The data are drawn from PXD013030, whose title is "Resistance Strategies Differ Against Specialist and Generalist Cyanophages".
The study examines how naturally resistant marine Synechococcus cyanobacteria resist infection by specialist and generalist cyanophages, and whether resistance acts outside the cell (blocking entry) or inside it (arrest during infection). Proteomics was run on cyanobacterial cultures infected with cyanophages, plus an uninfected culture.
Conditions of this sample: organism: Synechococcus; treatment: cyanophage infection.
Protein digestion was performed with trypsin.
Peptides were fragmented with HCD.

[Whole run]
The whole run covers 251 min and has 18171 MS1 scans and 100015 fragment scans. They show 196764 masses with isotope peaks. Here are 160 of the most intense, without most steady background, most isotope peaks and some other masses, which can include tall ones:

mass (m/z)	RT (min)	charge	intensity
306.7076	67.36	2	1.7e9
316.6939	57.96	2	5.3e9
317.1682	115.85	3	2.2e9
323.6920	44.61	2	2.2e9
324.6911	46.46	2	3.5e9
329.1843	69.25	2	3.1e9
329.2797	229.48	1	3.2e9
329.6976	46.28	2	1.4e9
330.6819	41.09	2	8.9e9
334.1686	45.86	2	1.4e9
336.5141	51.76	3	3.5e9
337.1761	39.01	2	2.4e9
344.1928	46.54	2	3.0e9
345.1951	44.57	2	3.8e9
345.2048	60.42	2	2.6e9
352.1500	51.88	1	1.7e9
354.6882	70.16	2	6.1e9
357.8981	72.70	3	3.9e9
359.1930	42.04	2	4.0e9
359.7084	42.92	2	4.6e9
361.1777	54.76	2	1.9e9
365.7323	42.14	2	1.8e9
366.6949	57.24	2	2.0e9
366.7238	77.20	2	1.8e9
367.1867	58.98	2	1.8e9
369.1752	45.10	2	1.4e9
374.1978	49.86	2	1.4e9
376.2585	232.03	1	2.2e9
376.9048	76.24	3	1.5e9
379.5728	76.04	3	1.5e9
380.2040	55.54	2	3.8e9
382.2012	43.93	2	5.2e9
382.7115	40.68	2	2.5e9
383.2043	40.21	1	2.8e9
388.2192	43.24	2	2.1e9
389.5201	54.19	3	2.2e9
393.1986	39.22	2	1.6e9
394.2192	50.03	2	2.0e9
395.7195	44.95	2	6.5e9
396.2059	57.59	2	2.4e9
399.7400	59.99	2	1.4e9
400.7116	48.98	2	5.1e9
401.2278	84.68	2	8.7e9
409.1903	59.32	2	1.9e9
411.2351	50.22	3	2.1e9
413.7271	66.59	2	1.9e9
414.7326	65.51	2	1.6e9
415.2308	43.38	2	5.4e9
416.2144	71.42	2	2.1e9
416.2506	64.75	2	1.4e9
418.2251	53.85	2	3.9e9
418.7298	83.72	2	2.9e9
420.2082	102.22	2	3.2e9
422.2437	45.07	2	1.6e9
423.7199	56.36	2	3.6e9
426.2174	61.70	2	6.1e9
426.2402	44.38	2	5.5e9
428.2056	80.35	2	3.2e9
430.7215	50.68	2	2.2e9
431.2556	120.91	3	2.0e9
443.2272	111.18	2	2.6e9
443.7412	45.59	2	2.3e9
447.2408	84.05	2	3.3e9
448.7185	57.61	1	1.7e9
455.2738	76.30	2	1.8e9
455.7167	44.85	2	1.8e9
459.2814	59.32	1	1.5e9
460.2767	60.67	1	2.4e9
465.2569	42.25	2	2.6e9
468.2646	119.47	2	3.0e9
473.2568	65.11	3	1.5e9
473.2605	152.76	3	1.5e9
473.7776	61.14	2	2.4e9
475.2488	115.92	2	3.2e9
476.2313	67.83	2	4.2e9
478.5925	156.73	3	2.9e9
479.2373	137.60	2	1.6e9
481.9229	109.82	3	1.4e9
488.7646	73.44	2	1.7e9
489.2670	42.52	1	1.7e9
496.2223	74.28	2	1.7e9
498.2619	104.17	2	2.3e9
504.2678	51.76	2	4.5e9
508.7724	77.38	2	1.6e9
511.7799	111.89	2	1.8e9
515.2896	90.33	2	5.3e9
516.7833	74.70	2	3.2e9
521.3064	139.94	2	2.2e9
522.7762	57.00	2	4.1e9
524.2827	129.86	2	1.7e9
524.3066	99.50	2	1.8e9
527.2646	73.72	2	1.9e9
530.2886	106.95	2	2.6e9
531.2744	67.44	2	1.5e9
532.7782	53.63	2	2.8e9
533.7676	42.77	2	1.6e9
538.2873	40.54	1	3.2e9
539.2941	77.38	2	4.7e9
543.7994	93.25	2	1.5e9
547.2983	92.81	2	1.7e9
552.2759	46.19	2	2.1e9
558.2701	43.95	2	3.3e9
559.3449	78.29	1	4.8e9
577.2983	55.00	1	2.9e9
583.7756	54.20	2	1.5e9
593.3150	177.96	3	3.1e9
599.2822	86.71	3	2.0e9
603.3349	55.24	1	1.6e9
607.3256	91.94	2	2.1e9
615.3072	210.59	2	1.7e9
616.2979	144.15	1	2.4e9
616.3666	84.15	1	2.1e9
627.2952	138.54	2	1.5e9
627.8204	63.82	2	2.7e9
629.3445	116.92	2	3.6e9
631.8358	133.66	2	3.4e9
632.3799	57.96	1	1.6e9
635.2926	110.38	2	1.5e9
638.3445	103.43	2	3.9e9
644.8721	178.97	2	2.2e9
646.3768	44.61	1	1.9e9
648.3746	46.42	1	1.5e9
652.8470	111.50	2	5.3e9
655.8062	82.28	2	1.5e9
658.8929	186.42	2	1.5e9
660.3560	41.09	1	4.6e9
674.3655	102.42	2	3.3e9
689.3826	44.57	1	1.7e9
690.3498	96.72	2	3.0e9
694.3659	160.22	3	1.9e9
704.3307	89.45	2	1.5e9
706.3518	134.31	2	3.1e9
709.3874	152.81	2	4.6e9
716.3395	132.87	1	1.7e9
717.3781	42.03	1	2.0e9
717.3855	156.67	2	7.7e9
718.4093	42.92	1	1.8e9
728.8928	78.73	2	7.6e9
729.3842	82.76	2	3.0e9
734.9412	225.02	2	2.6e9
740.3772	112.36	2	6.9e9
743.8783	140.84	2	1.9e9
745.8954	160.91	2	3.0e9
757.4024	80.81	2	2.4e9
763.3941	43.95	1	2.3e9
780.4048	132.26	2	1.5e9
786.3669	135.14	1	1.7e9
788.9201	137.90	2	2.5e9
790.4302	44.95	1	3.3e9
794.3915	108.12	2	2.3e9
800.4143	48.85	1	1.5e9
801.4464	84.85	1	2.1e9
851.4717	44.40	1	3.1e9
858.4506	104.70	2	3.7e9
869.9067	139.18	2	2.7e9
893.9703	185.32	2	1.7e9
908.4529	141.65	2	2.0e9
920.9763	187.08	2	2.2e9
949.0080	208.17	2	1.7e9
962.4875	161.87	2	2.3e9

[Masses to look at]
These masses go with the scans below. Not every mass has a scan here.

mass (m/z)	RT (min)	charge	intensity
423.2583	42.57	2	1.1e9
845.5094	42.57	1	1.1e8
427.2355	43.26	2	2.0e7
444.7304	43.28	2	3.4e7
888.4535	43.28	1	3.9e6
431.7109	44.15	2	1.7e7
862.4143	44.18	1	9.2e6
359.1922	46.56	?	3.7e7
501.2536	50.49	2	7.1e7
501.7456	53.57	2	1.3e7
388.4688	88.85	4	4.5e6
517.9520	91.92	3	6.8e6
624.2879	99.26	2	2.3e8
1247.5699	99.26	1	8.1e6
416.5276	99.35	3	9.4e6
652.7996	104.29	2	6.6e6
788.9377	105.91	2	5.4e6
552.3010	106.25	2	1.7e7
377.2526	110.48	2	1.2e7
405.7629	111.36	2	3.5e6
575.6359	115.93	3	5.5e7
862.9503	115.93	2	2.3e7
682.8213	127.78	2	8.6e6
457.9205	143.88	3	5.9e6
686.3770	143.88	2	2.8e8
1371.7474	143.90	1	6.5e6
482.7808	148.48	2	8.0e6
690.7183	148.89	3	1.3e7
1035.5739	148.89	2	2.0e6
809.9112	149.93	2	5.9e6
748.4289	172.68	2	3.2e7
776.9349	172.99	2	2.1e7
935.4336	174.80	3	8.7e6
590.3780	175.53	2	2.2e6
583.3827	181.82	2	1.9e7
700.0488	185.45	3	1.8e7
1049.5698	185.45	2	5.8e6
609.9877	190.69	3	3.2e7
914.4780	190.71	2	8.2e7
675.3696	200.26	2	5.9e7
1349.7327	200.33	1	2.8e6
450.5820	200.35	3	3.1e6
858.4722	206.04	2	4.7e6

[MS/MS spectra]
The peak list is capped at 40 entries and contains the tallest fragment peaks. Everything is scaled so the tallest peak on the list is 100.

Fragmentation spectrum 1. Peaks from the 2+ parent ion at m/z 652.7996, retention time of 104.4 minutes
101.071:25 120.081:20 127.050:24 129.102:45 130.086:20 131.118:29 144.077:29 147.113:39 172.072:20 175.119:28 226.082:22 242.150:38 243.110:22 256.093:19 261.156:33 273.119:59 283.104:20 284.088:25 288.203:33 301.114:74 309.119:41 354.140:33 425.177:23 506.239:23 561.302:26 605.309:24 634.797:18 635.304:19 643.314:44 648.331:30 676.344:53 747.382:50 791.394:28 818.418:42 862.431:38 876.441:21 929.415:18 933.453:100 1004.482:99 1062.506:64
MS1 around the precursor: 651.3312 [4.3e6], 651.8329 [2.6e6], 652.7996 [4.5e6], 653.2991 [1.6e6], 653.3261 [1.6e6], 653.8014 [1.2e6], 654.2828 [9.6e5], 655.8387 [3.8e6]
Peptide matches:
1. [Carbamidomethyl]-NEADAAAVEAMR (0.40)
2. NE[Carbamidomethyl]ADAAAVEAMR (0.30)
Localization is not certain.
Peaks accounted for, taking the likeliest candidate: y9 933.453, y10 1004.482, b2 301.114, a2 273.119, y6 676.344, y7 747.382, y8 818.418, int(AAV) 242.150, b3-H2O 354.140, a1 144.077, y1 175.119, b2-NH3 284.088, y5 605.309, y4 506.239, b2-H2O 283.104, b1 172.072

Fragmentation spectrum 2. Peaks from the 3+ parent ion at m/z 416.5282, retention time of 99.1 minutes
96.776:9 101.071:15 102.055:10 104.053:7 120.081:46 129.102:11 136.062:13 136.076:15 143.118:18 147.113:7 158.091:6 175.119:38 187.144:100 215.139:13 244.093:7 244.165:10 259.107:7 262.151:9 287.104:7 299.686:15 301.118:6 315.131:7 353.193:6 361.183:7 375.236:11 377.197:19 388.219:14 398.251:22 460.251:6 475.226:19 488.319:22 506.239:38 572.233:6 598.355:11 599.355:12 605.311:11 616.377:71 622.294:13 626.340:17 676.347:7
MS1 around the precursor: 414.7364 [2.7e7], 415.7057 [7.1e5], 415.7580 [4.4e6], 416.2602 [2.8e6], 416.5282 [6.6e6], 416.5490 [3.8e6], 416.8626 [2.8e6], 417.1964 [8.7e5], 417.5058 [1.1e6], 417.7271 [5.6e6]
Peptide matches:
1. NEADAAAVEAMR (0.99)
Peaks accounted for: y4 506.239, y1 175.119, y3 377.197, y5 605.311, imm E 102.055, imm M 104.053, b2 244.093, b3 315.131, y6 676.347, b6 572.233, y1-NH3 158.091

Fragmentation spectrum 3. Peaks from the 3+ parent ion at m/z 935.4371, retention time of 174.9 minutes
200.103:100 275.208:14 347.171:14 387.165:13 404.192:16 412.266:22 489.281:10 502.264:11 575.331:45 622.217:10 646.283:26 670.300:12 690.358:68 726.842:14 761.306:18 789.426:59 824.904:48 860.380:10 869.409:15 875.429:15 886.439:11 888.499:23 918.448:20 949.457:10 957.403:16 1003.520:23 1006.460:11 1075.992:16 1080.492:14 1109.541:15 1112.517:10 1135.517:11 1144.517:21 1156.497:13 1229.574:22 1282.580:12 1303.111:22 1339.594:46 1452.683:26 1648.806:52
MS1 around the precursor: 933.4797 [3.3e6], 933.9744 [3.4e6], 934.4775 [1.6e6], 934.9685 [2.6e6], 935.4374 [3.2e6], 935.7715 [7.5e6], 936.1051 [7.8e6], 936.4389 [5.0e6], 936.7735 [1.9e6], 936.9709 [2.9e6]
Peptide matches:
1. AQFGIEM[Oxidation]DFTPVIGC[Trioxidation]QDVVDYHKK (0.85)
Peaks accounted for: b2 200.103, y5 690.358, y6 789.426, y14 1648.806, y14 2+ 824.904, y11 1339.594, y4 575.331, y12 1452.683, int(PVIGC[Trioxidation]Q) 646.283, y8 1003.520, y7 888.499, y22 2+ 1303.111, y21 2+ 1229.574, y3 412.266, y19 2+ 1144.517, b4 404.192, y15 2+ 875.429, y2 275.208, b3 347.171, y12 2+ 726.842, b4-NH3 387.165, b10 1156.497, y11 2+ 670.300, y10 1282.580, y19-H2O 2+ 1135.517, y8 2+ 502.264, y19-CH4SO 2+ 1112.517

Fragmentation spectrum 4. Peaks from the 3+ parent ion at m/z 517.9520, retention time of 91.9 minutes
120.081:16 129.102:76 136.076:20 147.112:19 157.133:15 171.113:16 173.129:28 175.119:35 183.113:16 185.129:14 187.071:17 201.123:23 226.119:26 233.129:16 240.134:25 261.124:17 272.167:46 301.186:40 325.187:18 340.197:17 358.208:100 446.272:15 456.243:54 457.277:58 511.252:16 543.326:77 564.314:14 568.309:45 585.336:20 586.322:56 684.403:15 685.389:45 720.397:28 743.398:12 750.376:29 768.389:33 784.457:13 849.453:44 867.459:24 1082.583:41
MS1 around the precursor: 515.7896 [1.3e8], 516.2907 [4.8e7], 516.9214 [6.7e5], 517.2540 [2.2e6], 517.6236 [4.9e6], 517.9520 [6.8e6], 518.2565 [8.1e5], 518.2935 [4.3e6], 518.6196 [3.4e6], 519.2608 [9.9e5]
Peptide matches:
1. EKPQVGEVVQ[Deamidated]VGPGK (0.95)
Peaks accounted for: y4 358.208, y1-H2O 129.102, y5 457.277, y6 586.322, y7 685.389, b8-H2O 849.453, y3 301.186, b7 768.389, b7-H2O 750.376, int(PQ) 226.119, b2-H2O 240.134, b8 867.459, y1 147.112, int(PQV) 325.187, int(GE) 187.071, y4-H2O 340.197, b4-H2O 2+ 233.129, int(PQVGE) 511.252, b5-H2O 564.314, y8 784.457

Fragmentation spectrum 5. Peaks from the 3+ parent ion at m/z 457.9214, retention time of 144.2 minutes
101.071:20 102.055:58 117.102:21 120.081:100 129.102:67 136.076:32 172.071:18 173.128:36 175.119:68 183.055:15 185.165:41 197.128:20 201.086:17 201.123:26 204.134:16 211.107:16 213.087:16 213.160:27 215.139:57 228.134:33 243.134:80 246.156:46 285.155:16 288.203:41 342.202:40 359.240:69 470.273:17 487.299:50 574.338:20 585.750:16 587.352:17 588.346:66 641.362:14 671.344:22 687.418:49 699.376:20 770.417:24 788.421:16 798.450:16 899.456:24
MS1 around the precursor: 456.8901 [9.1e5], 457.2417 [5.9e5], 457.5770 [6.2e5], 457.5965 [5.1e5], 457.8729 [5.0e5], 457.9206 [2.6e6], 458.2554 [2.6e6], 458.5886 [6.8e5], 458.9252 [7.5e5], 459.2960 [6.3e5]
Peptide matches:
1. LEVLEAETQLAR (0.99)
Peaks accounted for: b2 243.134, y3 359.240, y1 175.119, y5 588.346, imm E 102.055, a2 215.139, y4 487.299, y2 246.156, int(VL-CO) 185.165, b3 342.202, int(VL) 213.160, y7-H2O 770.417, y8-H2O 899.456, y6-H2O 699.376, imm Q 101.071, y4-NH3 470.273, int(EA) 201.086, y7 788.421

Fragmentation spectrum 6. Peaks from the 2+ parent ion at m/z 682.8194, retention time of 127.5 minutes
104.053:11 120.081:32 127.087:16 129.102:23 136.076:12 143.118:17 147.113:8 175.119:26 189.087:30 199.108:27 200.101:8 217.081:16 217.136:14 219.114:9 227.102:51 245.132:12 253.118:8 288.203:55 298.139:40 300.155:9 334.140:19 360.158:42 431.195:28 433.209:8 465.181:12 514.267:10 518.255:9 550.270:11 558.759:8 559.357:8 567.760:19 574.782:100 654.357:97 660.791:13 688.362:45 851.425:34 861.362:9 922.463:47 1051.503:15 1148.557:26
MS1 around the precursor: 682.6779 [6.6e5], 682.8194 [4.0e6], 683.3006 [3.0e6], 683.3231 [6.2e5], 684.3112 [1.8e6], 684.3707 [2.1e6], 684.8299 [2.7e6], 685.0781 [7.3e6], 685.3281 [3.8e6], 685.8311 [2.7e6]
Peptide matches:
1. SEPEAYGIDDLR (0.99)
Peaks accounted for: y10 2+ 574.782, y2 288.203, int(EP) 227.102, y8 922.463, y6 688.362, int(PEA) 298.139, y7 851.425, a2 189.087, int(EP-CO) 199.108, y10 1148.557, y1 175.119, b2 217.081, y9 1051.503, imm Y 136.076, y4 518.255

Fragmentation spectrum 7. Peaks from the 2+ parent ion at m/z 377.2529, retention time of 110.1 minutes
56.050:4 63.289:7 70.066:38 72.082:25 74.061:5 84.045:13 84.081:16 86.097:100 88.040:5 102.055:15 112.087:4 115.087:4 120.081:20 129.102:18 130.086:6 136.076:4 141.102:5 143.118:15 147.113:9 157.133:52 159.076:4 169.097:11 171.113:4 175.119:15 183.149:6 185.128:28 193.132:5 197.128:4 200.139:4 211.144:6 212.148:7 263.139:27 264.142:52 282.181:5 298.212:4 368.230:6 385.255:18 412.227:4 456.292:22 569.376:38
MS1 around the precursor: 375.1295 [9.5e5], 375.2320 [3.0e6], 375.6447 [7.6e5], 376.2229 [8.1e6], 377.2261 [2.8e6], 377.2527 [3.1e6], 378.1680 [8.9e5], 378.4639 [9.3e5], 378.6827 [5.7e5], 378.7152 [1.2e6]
Peptide matches:
1. ALLAPLR (0.80)
Peaks accounted for: imm L/I 86.097, a2 157.133, imm P 70.066, y5 569.376, b2 185.128, y4 456.292, y3 385.255, y1 175.119, int(AP) 169.097, int(PL) 211.144, y3-NH3 368.230, int(PL-CO) 183.149, int(AP-CO) 141.102, int(LAP) 282.181, b3 298.212, imm R-NH3 112.087

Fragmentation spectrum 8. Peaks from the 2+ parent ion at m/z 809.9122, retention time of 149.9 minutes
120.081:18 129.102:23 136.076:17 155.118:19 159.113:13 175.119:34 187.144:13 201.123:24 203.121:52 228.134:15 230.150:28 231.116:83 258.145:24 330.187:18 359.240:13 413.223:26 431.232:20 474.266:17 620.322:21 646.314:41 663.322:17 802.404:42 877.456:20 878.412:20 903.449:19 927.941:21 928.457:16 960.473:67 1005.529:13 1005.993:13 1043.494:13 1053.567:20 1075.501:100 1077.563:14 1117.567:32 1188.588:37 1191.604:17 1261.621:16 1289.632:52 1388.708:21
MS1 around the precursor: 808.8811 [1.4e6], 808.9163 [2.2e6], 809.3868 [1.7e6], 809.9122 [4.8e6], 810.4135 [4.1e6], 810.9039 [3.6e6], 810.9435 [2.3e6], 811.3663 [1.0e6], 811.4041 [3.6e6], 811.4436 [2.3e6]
Peptide matches:
1. VMVTIDGTGVGDDALR (0.99)
Peaks accounted for: y11 1075.501, b2 231.116, y10 960.473, y13 1289.632, a2 203.121, y8 802.404, y6 646.314, y12 1188.588, y1 175.119, b4-H2O 413.223, int(VT) 201.123, int(TGV) 258.145, y14 1388.708, b4 431.232, y9 903.449, b3 330.187, y4 474.266, y3 359.240

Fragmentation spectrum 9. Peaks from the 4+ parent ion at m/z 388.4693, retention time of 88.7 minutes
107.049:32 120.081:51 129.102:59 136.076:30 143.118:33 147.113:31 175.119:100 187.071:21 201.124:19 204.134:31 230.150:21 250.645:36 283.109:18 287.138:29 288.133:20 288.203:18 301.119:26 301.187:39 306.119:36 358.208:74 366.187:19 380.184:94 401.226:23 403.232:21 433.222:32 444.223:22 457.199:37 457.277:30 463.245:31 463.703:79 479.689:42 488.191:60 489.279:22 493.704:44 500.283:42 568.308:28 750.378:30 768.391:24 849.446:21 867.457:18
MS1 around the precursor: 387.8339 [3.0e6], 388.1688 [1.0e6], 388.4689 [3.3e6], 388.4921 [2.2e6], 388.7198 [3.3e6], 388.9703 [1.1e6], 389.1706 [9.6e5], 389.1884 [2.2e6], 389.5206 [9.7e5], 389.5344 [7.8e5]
Against scan 4, this peptide measures about 0.99 Da lighter. Shared peaks include scan 4's b7, b8, y1, y3, y4 and y5.
Peptide matches:
1. EKPQVGEVVQVGPGK (0.99)
Peaks accounted for: y4 358.208, y1-H2O 129.102, y3 301.187, y2 204.134, y1 147.113, y5 457.277, b7-H2O 750.378, y6-NH3 568.308, b7 768.391, b8-H2O 849.446, a2 230.150, b8 867.457

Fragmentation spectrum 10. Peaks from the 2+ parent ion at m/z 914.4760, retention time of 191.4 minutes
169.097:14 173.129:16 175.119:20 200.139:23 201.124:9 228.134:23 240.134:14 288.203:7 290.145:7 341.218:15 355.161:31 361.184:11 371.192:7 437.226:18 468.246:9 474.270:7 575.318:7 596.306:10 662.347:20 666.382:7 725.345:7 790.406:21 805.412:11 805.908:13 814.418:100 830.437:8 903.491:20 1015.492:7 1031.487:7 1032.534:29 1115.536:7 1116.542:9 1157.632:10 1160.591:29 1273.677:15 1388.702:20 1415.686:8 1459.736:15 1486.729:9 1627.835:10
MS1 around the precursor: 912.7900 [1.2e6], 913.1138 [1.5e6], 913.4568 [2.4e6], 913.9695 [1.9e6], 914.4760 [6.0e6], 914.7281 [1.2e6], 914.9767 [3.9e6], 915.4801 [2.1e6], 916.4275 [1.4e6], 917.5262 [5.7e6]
Peptide matches:
1. SLPAADLQELQSTLADR (0.99)
Peaks accounted for: y15 2+ 814.418, int(PAAD) 355.161, y10 1160.591, y9 1032.534, y7 790.406, y6 662.347, y1 175.119, y8 903.491, y12 1388.702, a2 173.129, y13 1459.736, y11 1273.677, int(PAA) 240.134, int(PA) 169.097, y15-NH3 2+ 805.908, y15-H2O 2+ 805.412, y3 361.184, y15 1627.835, int(PAADLQ) 596.306, int(PAADL) 468.246, b2 201.124, y4 474.270, int(LQE) 371.192, y5 575.318, y2 290.145

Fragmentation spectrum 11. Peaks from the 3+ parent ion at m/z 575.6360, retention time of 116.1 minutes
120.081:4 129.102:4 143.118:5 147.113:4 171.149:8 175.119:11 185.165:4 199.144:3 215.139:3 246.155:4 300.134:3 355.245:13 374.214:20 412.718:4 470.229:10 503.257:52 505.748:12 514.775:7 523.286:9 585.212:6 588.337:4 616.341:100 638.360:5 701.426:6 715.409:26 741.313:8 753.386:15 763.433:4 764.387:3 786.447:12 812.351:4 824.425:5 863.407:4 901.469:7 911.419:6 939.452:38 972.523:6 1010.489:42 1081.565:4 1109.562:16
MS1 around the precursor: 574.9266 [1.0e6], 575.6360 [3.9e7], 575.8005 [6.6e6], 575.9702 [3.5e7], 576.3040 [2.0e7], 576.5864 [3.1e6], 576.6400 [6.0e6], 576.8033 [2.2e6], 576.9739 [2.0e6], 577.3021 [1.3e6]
Peptide matches:
1. VVRPGEDADAVLEQAR (0.99)
Peaks accounted for: y5 616.341, y4 503.257, b10 1010.489, b9 939.452, y6 715.409, y3 374.214, b11 1109.562, b7 753.386, b3 355.245, y7 786.447, b10 2+ 505.748, y1 175.119, b9 2+ 470.229, a2 171.149, y8 901.469, int(PGEDAD) 585.212, b8 824.425, b6 638.360, b8 2+ 412.718, a11 1081.565, y2 246.155, b2 199.144

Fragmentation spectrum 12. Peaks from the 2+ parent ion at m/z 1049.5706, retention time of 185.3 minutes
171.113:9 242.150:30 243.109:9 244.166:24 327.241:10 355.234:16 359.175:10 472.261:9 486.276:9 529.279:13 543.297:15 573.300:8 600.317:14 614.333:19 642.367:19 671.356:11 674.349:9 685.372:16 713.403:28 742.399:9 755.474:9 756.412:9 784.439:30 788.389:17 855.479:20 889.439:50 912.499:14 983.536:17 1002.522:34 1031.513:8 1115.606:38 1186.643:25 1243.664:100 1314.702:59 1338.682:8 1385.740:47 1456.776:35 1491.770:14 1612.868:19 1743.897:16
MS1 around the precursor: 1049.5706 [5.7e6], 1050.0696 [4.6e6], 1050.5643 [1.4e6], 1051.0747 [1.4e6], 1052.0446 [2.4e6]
Peptide matches:
1. AVAIMK[Formyl]AAAGALITNTNSQPK (0.90)
Peaks accounted for: y12 1243.664, y13 1314.702, y8 889.439, y14 1385.740, y10 1115.606, y15 1456.776, y9 1002.522, b3 242.150, b8 784.439, b7 713.403, y11 1186.643, y2 244.166, b9 855.479, b6 642.367, y16 1612.868, y7 788.389, b11 983.536, b4 355.234, y17 1743.897, b10 912.499, int(MK[Formyl]A) 359.175, a4 327.241, int(AIMK[Formyl]) 472.261, y6 674.349, b2 171.113, b5 486.276, y5 573.300

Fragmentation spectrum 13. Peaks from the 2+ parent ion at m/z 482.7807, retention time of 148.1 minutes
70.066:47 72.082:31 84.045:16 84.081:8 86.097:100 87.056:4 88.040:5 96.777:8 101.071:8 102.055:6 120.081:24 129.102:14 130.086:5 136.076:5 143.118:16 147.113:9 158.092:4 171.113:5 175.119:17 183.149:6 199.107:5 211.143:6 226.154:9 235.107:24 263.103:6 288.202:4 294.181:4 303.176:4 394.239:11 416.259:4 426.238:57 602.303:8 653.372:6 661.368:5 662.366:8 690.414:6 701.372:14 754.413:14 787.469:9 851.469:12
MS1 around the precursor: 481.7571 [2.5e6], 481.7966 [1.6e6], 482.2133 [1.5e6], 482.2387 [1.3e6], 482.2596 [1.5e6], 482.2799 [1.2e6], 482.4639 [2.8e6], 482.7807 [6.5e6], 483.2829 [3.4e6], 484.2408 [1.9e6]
Peptide matches:
1. IPTLM[Oxidation]VFK (0.99)
Peaks accounted for: imm L/I 86.097, y7 2+ 426.238, imm P 70.066, imm V 72.082, imm F 120.081, y6 754.413, y1-H2O 129.102, y7 851.469, y7-CH4SO 2+ 394.239, y1 147.113, y7-CH4SO 787.469, imm K-NH3 84.081, a2 183.149, y6-CH4SO 690.414, y5 653.372, b2 211.143, int(PT-CO) 171.113, y1-NH3 130.086, int(PT) 199.107, y2 294.181

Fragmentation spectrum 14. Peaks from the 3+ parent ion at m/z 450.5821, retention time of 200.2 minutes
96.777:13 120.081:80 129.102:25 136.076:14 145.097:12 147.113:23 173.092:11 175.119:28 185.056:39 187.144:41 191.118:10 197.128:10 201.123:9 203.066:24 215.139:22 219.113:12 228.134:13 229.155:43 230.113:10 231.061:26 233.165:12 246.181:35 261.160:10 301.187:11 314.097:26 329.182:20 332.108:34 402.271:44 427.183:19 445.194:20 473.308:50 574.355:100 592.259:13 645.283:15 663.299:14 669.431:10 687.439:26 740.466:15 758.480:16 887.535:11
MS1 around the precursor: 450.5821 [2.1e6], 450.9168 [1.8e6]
Peptide matches:
1. DDTLFALTAGVVK (0.99)
Peaks accounted for: y6 574.355, imm F 120.081, y5 473.308, y4 402.271, y2-NH3 229.155, int(TL-CO) 187.144, y2 246.181, b3 332.108, b2 231.061, b3-H2O 314.097, y7 687.439, y1-H2O 129.102, a2 203.066, y1 147.113, int(TL) 215.139, int(TAGV) 329.182, b4 445.194, b4-H2O 427.183, y8 758.480, b6-H2O 645.283, y8-H2O 740.466, b6 663.299, int(AGV) 228.134, b5 592.259, int(FA) 219.113, int(TA-CO) 145.097, int(LF-CO) 233.165, y9-H2O 887.535, int(TA) 173.092, int(FA-CO) 191.118, int(TAG) 230.113, int(TL-H2O) 197.128, y7-H2O 669.431, int(LF) 261.160

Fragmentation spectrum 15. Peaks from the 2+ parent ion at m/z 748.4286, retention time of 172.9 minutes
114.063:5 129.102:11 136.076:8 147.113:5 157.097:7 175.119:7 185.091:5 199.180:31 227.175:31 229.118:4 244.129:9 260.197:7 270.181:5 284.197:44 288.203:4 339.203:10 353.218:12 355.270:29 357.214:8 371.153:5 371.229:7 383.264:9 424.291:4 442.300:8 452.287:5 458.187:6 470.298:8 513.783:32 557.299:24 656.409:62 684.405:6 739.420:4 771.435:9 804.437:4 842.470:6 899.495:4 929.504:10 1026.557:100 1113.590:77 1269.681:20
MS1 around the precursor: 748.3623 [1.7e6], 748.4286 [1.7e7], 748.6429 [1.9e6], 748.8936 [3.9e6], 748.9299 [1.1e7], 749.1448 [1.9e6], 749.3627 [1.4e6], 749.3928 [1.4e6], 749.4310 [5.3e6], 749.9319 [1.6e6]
Peptide matches:
1. LLGVSPSADPASILR (0.99)
Peaks accounted for: y10 1026.557, y11 1113.590, y6 656.409, b3 284.197, y10 2+ 513.783, a2 199.180, b2 227.175, a4 355.270, y11 2+ 557.299, y13 1269.681, int(GV-CO) 129.102, y9 929.504, int(GVS) 244.129, b4 383.264, y7 771.435, int(LGVS) 357.214, b5 470.298, a5 442.300, y1 175.119, int(GV) 157.097, y8 842.470, int(PSAD) 371.153, int(SP) 185.091, b5-H2O 452.287, int(LGV) 270.181, precursor-H2O 2+ 739.420, y2 288.203

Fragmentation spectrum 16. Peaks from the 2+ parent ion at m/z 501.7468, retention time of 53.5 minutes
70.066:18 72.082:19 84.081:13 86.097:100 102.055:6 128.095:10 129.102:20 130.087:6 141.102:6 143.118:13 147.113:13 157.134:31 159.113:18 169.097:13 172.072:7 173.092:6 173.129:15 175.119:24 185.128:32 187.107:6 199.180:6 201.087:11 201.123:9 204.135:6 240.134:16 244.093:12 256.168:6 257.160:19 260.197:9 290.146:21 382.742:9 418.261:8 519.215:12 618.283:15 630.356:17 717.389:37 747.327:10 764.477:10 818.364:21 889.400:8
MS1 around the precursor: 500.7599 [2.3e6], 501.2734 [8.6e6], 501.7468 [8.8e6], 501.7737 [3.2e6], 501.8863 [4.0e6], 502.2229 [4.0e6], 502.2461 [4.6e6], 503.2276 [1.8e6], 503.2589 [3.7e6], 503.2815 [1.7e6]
Peptide matches:
1. LAAEVNN[Deamidated]DR (0.85)
2. LAAEVN[Deamidated]NDR (0.15)
Localization is not certain.
Peaks accounted for, taking the likeliest candidate: imm L/I 86.097, b2 185.128, a2 157.134, y1 175.119, y7 818.364, y2 290.146, imm V 72.082, y5 618.283, y4 519.215, int(AE) 201.087, y6 747.327, y8 889.400, b3 256.168, int(AE-CO) 173.092, imm E 102.055

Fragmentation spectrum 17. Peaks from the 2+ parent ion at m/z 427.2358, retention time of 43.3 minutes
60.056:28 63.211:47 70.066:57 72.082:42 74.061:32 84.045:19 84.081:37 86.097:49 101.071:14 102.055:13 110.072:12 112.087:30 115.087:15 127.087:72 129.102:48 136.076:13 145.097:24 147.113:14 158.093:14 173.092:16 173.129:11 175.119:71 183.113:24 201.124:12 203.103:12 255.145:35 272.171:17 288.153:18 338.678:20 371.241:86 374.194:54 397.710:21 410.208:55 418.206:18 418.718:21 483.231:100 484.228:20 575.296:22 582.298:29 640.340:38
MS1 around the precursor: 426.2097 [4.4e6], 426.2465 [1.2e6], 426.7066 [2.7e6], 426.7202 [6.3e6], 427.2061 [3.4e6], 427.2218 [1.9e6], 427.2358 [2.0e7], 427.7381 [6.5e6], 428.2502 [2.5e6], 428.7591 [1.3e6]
Peptide matches:
1. [Carbamidomethyl]-RPGDVPR (0.85)
Peaks accounted for: b4 483.231, y3 371.241, y1 175.119, imm P 70.066, imm V 72.082, y6 640.340, y2-NH3 255.145, imm R-NH3 112.087, b5 582.298, precursor-NH3 2+ 418.718, y2 272.171, y1-NH3 158.093

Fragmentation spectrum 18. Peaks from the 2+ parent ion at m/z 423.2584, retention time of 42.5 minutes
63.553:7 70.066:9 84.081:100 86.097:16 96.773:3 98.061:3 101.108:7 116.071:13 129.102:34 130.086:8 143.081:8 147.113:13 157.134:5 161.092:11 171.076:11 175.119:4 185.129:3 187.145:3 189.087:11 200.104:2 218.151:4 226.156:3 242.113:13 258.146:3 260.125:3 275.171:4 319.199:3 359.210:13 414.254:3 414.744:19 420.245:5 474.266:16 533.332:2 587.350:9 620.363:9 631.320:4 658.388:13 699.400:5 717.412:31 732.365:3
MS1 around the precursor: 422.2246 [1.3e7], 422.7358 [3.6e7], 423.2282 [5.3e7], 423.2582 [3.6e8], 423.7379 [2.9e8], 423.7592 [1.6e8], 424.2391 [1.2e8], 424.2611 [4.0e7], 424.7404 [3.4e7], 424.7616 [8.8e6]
Peptide matches:
1. KPSITTAK (0.99)
Peaks accounted for: imm K-NH3 84.081, y1-H2O 129.102, y7 717.412, precursor-NH3 2+ 414.744, imm L/I 86.097, y1 147.113, y7 2+ 359.210, y6 620.363, imm P 70.066, y1-NH3 130.086, a1 101.108, b7 699.400, y4 420.245, y2 218.151, b2 226.156, precursor-H2O 2+ 414.254, y3 319.199, y5 533.332

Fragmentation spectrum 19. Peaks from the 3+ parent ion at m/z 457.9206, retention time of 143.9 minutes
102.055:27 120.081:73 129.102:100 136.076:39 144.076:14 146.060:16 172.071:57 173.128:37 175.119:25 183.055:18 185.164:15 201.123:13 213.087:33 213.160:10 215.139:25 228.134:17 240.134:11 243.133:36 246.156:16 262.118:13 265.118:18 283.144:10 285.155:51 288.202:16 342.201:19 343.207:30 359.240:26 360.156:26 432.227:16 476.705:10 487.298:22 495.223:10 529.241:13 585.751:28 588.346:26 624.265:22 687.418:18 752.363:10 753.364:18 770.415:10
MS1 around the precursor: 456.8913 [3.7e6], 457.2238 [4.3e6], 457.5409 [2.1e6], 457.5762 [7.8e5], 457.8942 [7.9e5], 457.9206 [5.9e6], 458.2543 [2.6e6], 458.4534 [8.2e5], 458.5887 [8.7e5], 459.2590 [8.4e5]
The same precursor as scan 5 and at about the same time. The peaks in common include scan 5's b2, b3, y1, y2, y3, y4 and y5.
Peptide matches:
1. LEVLEAETQLAR (0.99)
Peaks accounted for: b2 243.133, imm E 102.055, y5 588.346, y3 359.240, y1 175.119, a2 215.139, y4 487.298, b3 342.201, y2 246.156, y7-H2O 770.415

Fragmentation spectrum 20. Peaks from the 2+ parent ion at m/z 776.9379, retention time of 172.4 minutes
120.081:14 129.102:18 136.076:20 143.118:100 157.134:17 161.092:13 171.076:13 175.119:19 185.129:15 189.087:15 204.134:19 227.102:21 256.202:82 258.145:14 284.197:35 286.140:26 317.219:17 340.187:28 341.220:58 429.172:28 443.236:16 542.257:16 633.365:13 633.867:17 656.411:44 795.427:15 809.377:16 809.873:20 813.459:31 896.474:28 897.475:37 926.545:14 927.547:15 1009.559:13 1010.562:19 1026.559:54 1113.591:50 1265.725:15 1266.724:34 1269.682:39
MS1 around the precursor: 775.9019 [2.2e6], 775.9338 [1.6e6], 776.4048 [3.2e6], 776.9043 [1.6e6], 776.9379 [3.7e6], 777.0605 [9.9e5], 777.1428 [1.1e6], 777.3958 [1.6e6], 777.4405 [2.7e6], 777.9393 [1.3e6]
Peptide matches:
1. [Carbamidomethyl]-LLGVSPSADPASILR (0.30)
Peaks accounted for: a1 143.118, a2 256.202, b3 341.220, y10 1026.559, y11 1113.591, y6 656.411, y13 1269.682, b9 897.475, b2 284.197, y1 175.119

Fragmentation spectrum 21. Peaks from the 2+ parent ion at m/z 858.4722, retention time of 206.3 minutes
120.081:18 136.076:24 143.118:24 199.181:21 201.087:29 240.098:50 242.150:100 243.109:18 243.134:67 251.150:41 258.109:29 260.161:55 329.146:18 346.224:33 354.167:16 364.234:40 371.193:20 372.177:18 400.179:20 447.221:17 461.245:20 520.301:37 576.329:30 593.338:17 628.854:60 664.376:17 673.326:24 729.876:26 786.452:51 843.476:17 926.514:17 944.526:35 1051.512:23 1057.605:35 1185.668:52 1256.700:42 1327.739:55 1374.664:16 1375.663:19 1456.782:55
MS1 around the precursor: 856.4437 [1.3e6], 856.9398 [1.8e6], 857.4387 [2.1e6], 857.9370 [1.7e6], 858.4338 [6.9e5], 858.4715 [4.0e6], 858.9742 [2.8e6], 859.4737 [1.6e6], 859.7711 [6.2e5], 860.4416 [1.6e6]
Peptide matches:
1. HLLPDPIGTLQAAEQL (0.99)
Peaks accounted for: y2-H2O 242.150, y2-NH3 243.134, b12 2+ 628.854, b14 1456.782, y2 260.161, b13 1327.739, b11 1185.668, b7 786.452, int(EQ-H2O) 240.098, b12 1256.700, b2 251.150, b3 364.234, b10-H2O 2+ 520.301, b9 944.526, b10 1057.605, b3-H2O 346.224, int(AE) 201.087, int(EQ) 258.109, y3-H2O 371.193, int(AEQ) 329.146, y3-NH3 372.177, b13 2+ 664.376, b9-H2O 926.514, b11 2+ 593.338, b8 843.476

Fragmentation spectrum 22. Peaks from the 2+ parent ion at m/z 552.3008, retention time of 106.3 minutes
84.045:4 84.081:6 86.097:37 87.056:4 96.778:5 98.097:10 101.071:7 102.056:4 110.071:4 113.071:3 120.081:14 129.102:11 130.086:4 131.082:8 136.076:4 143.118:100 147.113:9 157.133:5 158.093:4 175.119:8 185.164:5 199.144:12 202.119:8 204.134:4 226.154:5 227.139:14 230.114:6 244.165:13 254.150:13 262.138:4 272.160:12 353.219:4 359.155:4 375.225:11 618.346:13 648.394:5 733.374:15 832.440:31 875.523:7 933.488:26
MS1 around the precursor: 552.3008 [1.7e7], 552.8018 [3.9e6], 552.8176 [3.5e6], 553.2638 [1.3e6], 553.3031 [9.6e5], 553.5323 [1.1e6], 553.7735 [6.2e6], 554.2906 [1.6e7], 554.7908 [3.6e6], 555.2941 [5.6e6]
Peptide matches:
1. [Carbamidomethyl]-ITVDSGVLDK (0.85)
Peaks accounted for: a1 143.118, imm L/I 86.097, y8 832.440, y9 933.488, y7 733.374, y6 618.346, a2 244.165, b2-H2O 254.150, b2 272.160, y1-H2O 129.102, y3 375.225, y1 147.113, imm K-NH3 84.081, y2 262.138, int(VDSG) 359.155, y1-NH3 130.086, b3-H2O 353.219

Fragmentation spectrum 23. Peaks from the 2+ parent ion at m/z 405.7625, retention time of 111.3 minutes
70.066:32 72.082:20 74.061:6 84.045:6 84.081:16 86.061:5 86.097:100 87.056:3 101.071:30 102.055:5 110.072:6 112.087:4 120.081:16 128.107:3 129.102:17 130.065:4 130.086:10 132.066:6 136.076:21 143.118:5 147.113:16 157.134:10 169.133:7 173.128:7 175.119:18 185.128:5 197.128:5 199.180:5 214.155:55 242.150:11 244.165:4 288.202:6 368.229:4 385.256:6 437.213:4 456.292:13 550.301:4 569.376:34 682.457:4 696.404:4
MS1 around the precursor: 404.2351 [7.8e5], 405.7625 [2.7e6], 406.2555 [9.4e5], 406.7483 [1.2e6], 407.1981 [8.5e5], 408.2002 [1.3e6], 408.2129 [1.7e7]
Peptide matches:
1. [Carbamidomethyl]-ALLAPLR (0.90)
Peaks accounted for: imm L/I 86.097, a2 214.155, y5 569.376, imm P 70.066, a1 101.071, y1 175.119, y4 456.292, b2 242.150, int(LA-CO) 157.134, y3 385.256, y2 288.202, int(LA) 185.128, y3-NH3 368.229, y6 682.457, imm R-NH3 112.087

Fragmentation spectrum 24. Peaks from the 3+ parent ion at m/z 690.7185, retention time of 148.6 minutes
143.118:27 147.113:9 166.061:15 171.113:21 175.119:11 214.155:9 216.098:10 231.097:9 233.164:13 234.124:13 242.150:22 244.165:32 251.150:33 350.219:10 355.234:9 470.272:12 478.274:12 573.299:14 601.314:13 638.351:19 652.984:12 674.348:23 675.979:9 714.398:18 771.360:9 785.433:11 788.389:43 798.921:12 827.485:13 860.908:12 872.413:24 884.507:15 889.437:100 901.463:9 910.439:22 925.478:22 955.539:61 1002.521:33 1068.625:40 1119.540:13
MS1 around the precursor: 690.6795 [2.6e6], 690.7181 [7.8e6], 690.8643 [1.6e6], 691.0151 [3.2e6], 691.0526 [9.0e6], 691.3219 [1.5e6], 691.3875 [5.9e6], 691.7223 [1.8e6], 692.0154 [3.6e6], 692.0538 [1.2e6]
Relative to scan 12, the neutral mass is about 27.99 Da lighter. The peaks in common include scan 12's b3, b4, y2, y5, y6, y7, y8 and y9. Shifted by that mass: scan 12's b9 to 827.485, b10 to 884.507, b11 to 955.539.
Peptide matches:
1. AVAIMKAAAGALITNTNSQPK (0.99)
Peaks accounted for: y8 889.437, b11 955.539, y7 788.389, b12 1068.625, y9 1002.521, y2 244.165, a2 143.118, y8-NH3 872.413, y6 674.348, b3 242.150, b2 171.113, b10 884.507, y5 573.299, b9 827.485, b11 2+ 478.274, int(TN) 216.098, b4 355.234, a3 214.155, y1 147.113, y7-NH3 771.360

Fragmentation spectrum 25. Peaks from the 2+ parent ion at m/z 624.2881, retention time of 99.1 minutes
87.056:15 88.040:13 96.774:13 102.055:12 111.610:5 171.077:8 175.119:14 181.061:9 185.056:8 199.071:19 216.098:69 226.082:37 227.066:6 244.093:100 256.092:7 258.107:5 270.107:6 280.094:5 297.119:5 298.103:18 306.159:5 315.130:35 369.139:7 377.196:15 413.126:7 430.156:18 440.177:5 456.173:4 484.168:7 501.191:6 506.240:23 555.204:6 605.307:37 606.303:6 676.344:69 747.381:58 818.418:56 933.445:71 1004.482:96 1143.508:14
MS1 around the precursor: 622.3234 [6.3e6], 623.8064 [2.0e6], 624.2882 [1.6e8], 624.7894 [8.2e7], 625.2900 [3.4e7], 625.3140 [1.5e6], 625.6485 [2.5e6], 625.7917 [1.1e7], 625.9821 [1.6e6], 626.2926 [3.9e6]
Same neutral mass as scan 2, in a different charge state and at about the same time. The peaks in common include that scan's b2, b3, y1, y3, y4, y5 and y6.
Peptide matches:
1. NEADAAAVEAMR (0.99)
Peaks accounted for: b2 244.093, y10 1004.482, y9 933.445, a2 216.098, y6 676.344, y7 747.381, y8 818.418, b2-H2O 226.082, y5 605.307, b3 315.130, y4 506.240, b3-NH3 298.103, b4 430.156, a1 87.056, y3 377.196, y1 175.119, imm D 88.040, imm E 102.055, b5-NH3 484.168, b4-NH3 413.126, b2-NH3 227.066, b6-NH3 555.204, b5 501.191, b3-H2O 297.119, int(ADA) 258.107, y2 306.159

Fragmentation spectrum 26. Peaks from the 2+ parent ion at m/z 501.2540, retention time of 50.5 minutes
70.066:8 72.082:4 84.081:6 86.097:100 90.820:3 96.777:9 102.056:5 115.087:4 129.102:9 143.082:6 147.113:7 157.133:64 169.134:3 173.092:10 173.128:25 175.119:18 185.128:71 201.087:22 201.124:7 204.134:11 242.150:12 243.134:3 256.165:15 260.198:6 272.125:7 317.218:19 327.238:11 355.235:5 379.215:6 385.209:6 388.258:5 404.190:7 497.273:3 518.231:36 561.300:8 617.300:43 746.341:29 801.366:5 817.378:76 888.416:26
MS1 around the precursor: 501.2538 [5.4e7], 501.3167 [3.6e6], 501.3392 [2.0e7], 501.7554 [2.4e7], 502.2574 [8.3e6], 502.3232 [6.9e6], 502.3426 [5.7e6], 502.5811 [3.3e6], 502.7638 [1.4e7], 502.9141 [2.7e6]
Against scan 16, this peptide measures about 0.99 Da lighter. Recurring here: that scan's b2, b3 and y1. Shifted by that mass: scan 16's y4 to 518.231, y5 to 617.300, y6 to 746.341, y7 to 817.378, y8 to 888.416.
Peptide matches:
1. LAAEVNNDR (0.99)
Peaks accounted for: imm L/I 86.097, y7 817.378, b2 185.128, a2 157.133, y5 617.300, y4 518.231, y6 746.341, y8 888.416, int(AE) 201.087, y1 175.119, b3 256.165, int(AE-CO) 173.092, int(AAE) 272.125, y3 404.190, int(AA) 143.082, b4 385.209, imm E 102.056, imm V 72.082, int(AA-CO) 115.087

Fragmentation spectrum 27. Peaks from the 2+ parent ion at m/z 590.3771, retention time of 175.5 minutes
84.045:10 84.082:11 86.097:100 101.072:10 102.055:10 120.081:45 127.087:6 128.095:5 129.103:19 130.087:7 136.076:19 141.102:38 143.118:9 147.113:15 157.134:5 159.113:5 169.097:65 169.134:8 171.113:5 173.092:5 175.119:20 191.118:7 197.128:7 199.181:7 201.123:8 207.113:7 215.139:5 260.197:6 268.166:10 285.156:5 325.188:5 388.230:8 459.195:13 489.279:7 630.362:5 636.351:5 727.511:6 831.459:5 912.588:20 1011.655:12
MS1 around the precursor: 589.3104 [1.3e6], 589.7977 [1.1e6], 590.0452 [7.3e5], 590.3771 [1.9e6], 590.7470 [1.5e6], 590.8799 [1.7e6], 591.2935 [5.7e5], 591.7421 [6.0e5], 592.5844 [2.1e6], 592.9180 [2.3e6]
Peptide matches:
1. [Delta:H(2)C(2)]-AAVGQLQLLIK (0.80)
Peaks accounted for: imm L/I 86.097, b2 169.097, a2 141.102, y8 912.588, y1-H2O 129.103, y1 147.113, y9 1011.655, imm K-NH3 84.082, b3 268.166, imm Q-NH3 84.045, imm Q 101.072, int(AV-CO) 143.118, y1-NH3 130.087, y6 727.511, y2 260.197, b4 325.188, int(VGQ) 285.156, int(AV) 171.113

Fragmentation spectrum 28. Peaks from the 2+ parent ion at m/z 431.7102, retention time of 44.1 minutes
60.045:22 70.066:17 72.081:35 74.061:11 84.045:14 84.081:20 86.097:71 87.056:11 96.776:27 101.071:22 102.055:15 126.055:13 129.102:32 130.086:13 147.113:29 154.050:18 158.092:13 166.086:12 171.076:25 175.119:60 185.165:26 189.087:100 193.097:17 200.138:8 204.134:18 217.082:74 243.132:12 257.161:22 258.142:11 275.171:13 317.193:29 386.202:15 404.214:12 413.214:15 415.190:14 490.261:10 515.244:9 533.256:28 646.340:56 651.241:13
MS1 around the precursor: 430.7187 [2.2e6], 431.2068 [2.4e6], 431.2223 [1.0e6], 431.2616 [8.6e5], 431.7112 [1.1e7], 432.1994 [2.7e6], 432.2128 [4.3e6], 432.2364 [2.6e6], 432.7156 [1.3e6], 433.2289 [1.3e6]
Peptide matches:
1. SELEEQK (0.99)
Peaks accounted for: a2 189.087, b2 217.082, imm L/I 86.097, y5 646.340, y1-H2O 129.102, y1 147.113, y4 533.256, a1 60.045, y2-H2O 257.161, imm Q 101.071, imm K-NH3 84.081, y3-H2O 386.202, imm E 102.055, imm E-H2O 84.045, y1-NH3 130.086, y2 275.171, y3 404.214, int(EL) 243.132, y2-NH3 258.142, y4-H2O 515.244

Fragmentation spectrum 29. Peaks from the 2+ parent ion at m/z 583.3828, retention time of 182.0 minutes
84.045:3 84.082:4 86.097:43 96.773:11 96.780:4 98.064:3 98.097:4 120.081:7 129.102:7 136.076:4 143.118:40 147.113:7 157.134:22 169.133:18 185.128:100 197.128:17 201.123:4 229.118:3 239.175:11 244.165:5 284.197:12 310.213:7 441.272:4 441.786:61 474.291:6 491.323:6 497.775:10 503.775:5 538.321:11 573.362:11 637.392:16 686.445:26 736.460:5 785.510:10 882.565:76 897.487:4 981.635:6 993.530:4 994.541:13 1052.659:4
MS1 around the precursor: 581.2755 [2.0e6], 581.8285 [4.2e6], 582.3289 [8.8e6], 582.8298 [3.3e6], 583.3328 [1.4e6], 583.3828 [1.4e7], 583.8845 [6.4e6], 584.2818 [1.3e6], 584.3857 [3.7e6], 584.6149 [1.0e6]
Peptide matches:
1. IAVPVLVEVVK (0.99)
Peaks accounted for: b2 185.128, y8 882.565, y8 2+ 441.786, imm L/I 86.097, y6 686.445, a2 157.134, int(VP-CO) 169.133, int(VP) 197.128, int(PVLVEV) 637.392, b3 284.197, int(PVLVE) 538.321, y5 573.362, y7 785.510, int(PVL) 310.213, y1 147.113, y1-H2O 129.102, y9 2+ 491.323, y9 981.635, y4 474.291, imm K-NH3 84.082, int(VE-CO) 201.123, int(VLVE) 441.272, int(VE) 229.118, imm E-H2O 84.045

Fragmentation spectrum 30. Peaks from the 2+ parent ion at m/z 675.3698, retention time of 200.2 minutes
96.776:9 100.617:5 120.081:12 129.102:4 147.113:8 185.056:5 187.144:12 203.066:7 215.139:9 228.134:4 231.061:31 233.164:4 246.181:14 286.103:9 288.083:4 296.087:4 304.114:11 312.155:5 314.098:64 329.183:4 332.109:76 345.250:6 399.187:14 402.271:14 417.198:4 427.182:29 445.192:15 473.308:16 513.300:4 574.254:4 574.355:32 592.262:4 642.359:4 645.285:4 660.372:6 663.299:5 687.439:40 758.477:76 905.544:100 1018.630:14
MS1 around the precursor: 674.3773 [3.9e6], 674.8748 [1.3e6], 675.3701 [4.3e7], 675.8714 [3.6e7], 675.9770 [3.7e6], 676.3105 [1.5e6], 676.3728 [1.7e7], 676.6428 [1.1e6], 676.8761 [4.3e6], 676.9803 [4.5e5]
Same neutral mass as scan 14, at another charge and at about the same time. Shared peaks include that scan's b6, y1, y2, y4, y5, y6, y7 and y8.
Peptide matches:
1. DDTLFALTAGVVK (0.99)
Peaks accounted for: y9 905.544, y8 758.477, b3 332.109, b3-H2O 314.098, y7 687.439, y6 574.355, b2 231.061, b4-H2O 427.182, y5 473.308, b4 445.192, y10 1018.630, y4 402.271, y2 246.181, int(TL-CO) 187.144, imm F 120.081, a3 304.114, int(TL) 215.139, y1 147.113, a2 203.066, y3 345.250, b6 663.299, b5 592.262, a4 417.198, b6-H2O 645.285, int(AGV) 228.134, b5-H2O 574.254, y1-H2O 129.102, int(TAGV) 329.183

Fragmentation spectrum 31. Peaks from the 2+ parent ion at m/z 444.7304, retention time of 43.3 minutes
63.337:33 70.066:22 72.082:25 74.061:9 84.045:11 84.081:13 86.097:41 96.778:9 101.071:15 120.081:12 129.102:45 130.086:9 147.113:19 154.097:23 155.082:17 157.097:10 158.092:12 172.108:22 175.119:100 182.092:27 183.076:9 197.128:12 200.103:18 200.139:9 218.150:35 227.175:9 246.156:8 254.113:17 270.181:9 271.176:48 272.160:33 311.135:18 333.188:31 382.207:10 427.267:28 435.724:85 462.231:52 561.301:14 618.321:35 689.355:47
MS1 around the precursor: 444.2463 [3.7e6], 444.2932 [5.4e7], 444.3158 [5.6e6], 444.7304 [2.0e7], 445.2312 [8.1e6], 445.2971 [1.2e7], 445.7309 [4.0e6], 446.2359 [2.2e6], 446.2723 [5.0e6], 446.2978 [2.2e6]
Peptide matches:
1. QAAGVESAR (0.99)
Peaks accounted for: y1 175.119, precursor-H2O 2+ 435.724, y4 462.231, y7 689.355, int(GV-CO) 129.102, y6 618.321, y3 333.188, b2-H2O 182.092, imm V 72.082, a2 172.108, b4-NH3 311.135, b2 200.103, b3-NH3 254.113, a1 101.071, y5 561.301, y1-NH3 158.092, imm E-H2O 84.045, int(GV) 157.097, b2-NH3 183.076, y2 246.156

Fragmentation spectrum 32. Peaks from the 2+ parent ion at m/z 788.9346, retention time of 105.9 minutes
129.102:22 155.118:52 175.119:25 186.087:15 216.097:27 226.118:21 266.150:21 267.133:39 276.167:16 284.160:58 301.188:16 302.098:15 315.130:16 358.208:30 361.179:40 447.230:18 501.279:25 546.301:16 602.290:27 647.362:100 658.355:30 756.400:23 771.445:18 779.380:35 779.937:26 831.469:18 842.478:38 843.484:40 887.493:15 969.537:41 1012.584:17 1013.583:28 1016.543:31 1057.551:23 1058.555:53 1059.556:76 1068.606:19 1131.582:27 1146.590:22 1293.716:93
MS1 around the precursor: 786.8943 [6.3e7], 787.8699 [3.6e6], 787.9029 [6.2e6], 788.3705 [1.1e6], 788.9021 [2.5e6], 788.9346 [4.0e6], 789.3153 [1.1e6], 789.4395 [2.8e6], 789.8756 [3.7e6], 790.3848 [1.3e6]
Peptide matches:
1. [Delta:H(2)C(2)]-EKPQVGEVVQVGPGK (0.30)
Peaks accounted for: y13 2+ 647.362, y13 1293.716, b2 284.160, y10 969.537, b2-NH3 267.133, y4 358.208, precursor-H2O 2+ 779.937, y1-H2O 129.102, b2-H2O 266.150, y11 1068.606, y3 301.188

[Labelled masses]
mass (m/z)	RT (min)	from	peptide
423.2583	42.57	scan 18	KPSITTAK
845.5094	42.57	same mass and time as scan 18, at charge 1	KPSITTAK
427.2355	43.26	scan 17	[Carbamidomethyl]-RPGDVPR
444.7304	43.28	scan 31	QAAGVESAR
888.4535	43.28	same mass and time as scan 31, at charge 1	QAAGVESAR
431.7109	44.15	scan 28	SELEEQK
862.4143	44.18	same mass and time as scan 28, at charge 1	SELEEQK
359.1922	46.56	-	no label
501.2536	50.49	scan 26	LAAEVNNDR
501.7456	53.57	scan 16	LAAEVNN[Deamidated]DR (site uncertain)
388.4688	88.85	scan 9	EKPQVGEVVQVGPGK
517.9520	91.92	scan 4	EKPQVGEVVQ[Deamidated]VGPGK
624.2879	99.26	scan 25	NEADAAAVEAMR
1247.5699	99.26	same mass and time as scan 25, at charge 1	NEADAAAVEAMR
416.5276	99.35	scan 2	NEADAAAVEAMR
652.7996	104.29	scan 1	[Carbamidomethyl]-NEADAAAVEAMR (only a guess)
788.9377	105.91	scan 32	[Delta:H(2)C(2)]-EKPQVGEVVQVGPGK (only a guess)
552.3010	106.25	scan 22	[Carbamidomethyl]-ITVDSGVLDK
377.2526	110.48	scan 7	ALLAPLR (uncertain)
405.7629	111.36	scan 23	[Carbamidomethyl]-ALLAPLR
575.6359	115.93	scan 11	VVRPGEDADAVLEQAR
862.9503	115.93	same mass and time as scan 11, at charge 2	VVRPGEDADAVLEQAR
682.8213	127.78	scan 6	SEPEAYGIDDLR
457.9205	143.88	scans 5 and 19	LEVLEAETQLAR
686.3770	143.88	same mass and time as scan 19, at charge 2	LEVLEAETQLAR
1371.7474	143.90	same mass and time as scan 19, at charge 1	LEVLEAETQLAR
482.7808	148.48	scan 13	IPTLM[Oxidation]VFK
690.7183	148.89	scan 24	AVAIMKAAAGALITNTNSQPK
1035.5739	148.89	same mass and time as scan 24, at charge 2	AVAIMKAAAGALITNTNSQPK
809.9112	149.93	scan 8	VMVTIDGTGVGDDALR
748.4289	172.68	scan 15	LLGVSPSADPASILR
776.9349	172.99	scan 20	[Carbamidomethyl]-LLGVSPSADPASILR (only a guess)
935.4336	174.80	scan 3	AQFGIEM[Oxidation]DFTPVIGC[Trioxidation]QDVVDYHKK
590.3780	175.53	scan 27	[Delta:H(2)C(2)]-AAVGQLQLLIK (uncertain)
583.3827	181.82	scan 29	IAVPVLVEVVK
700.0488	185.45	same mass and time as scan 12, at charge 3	AVAIMK[Formyl]AAAGALITNTNSQPK
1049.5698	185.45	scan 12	AVAIMK[Formyl]AAAGALITNTNSQPK
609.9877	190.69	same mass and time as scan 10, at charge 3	SLPAADLQELQSTLADR
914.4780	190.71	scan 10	SLPAADLQELQSTLADR
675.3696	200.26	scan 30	DDTLFALTAGVVK
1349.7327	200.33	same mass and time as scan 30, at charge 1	DDTLFALTAGVVK
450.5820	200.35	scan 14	DDTLFALTAGVVK
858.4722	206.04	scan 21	HLLPDPIGTLQAAEQL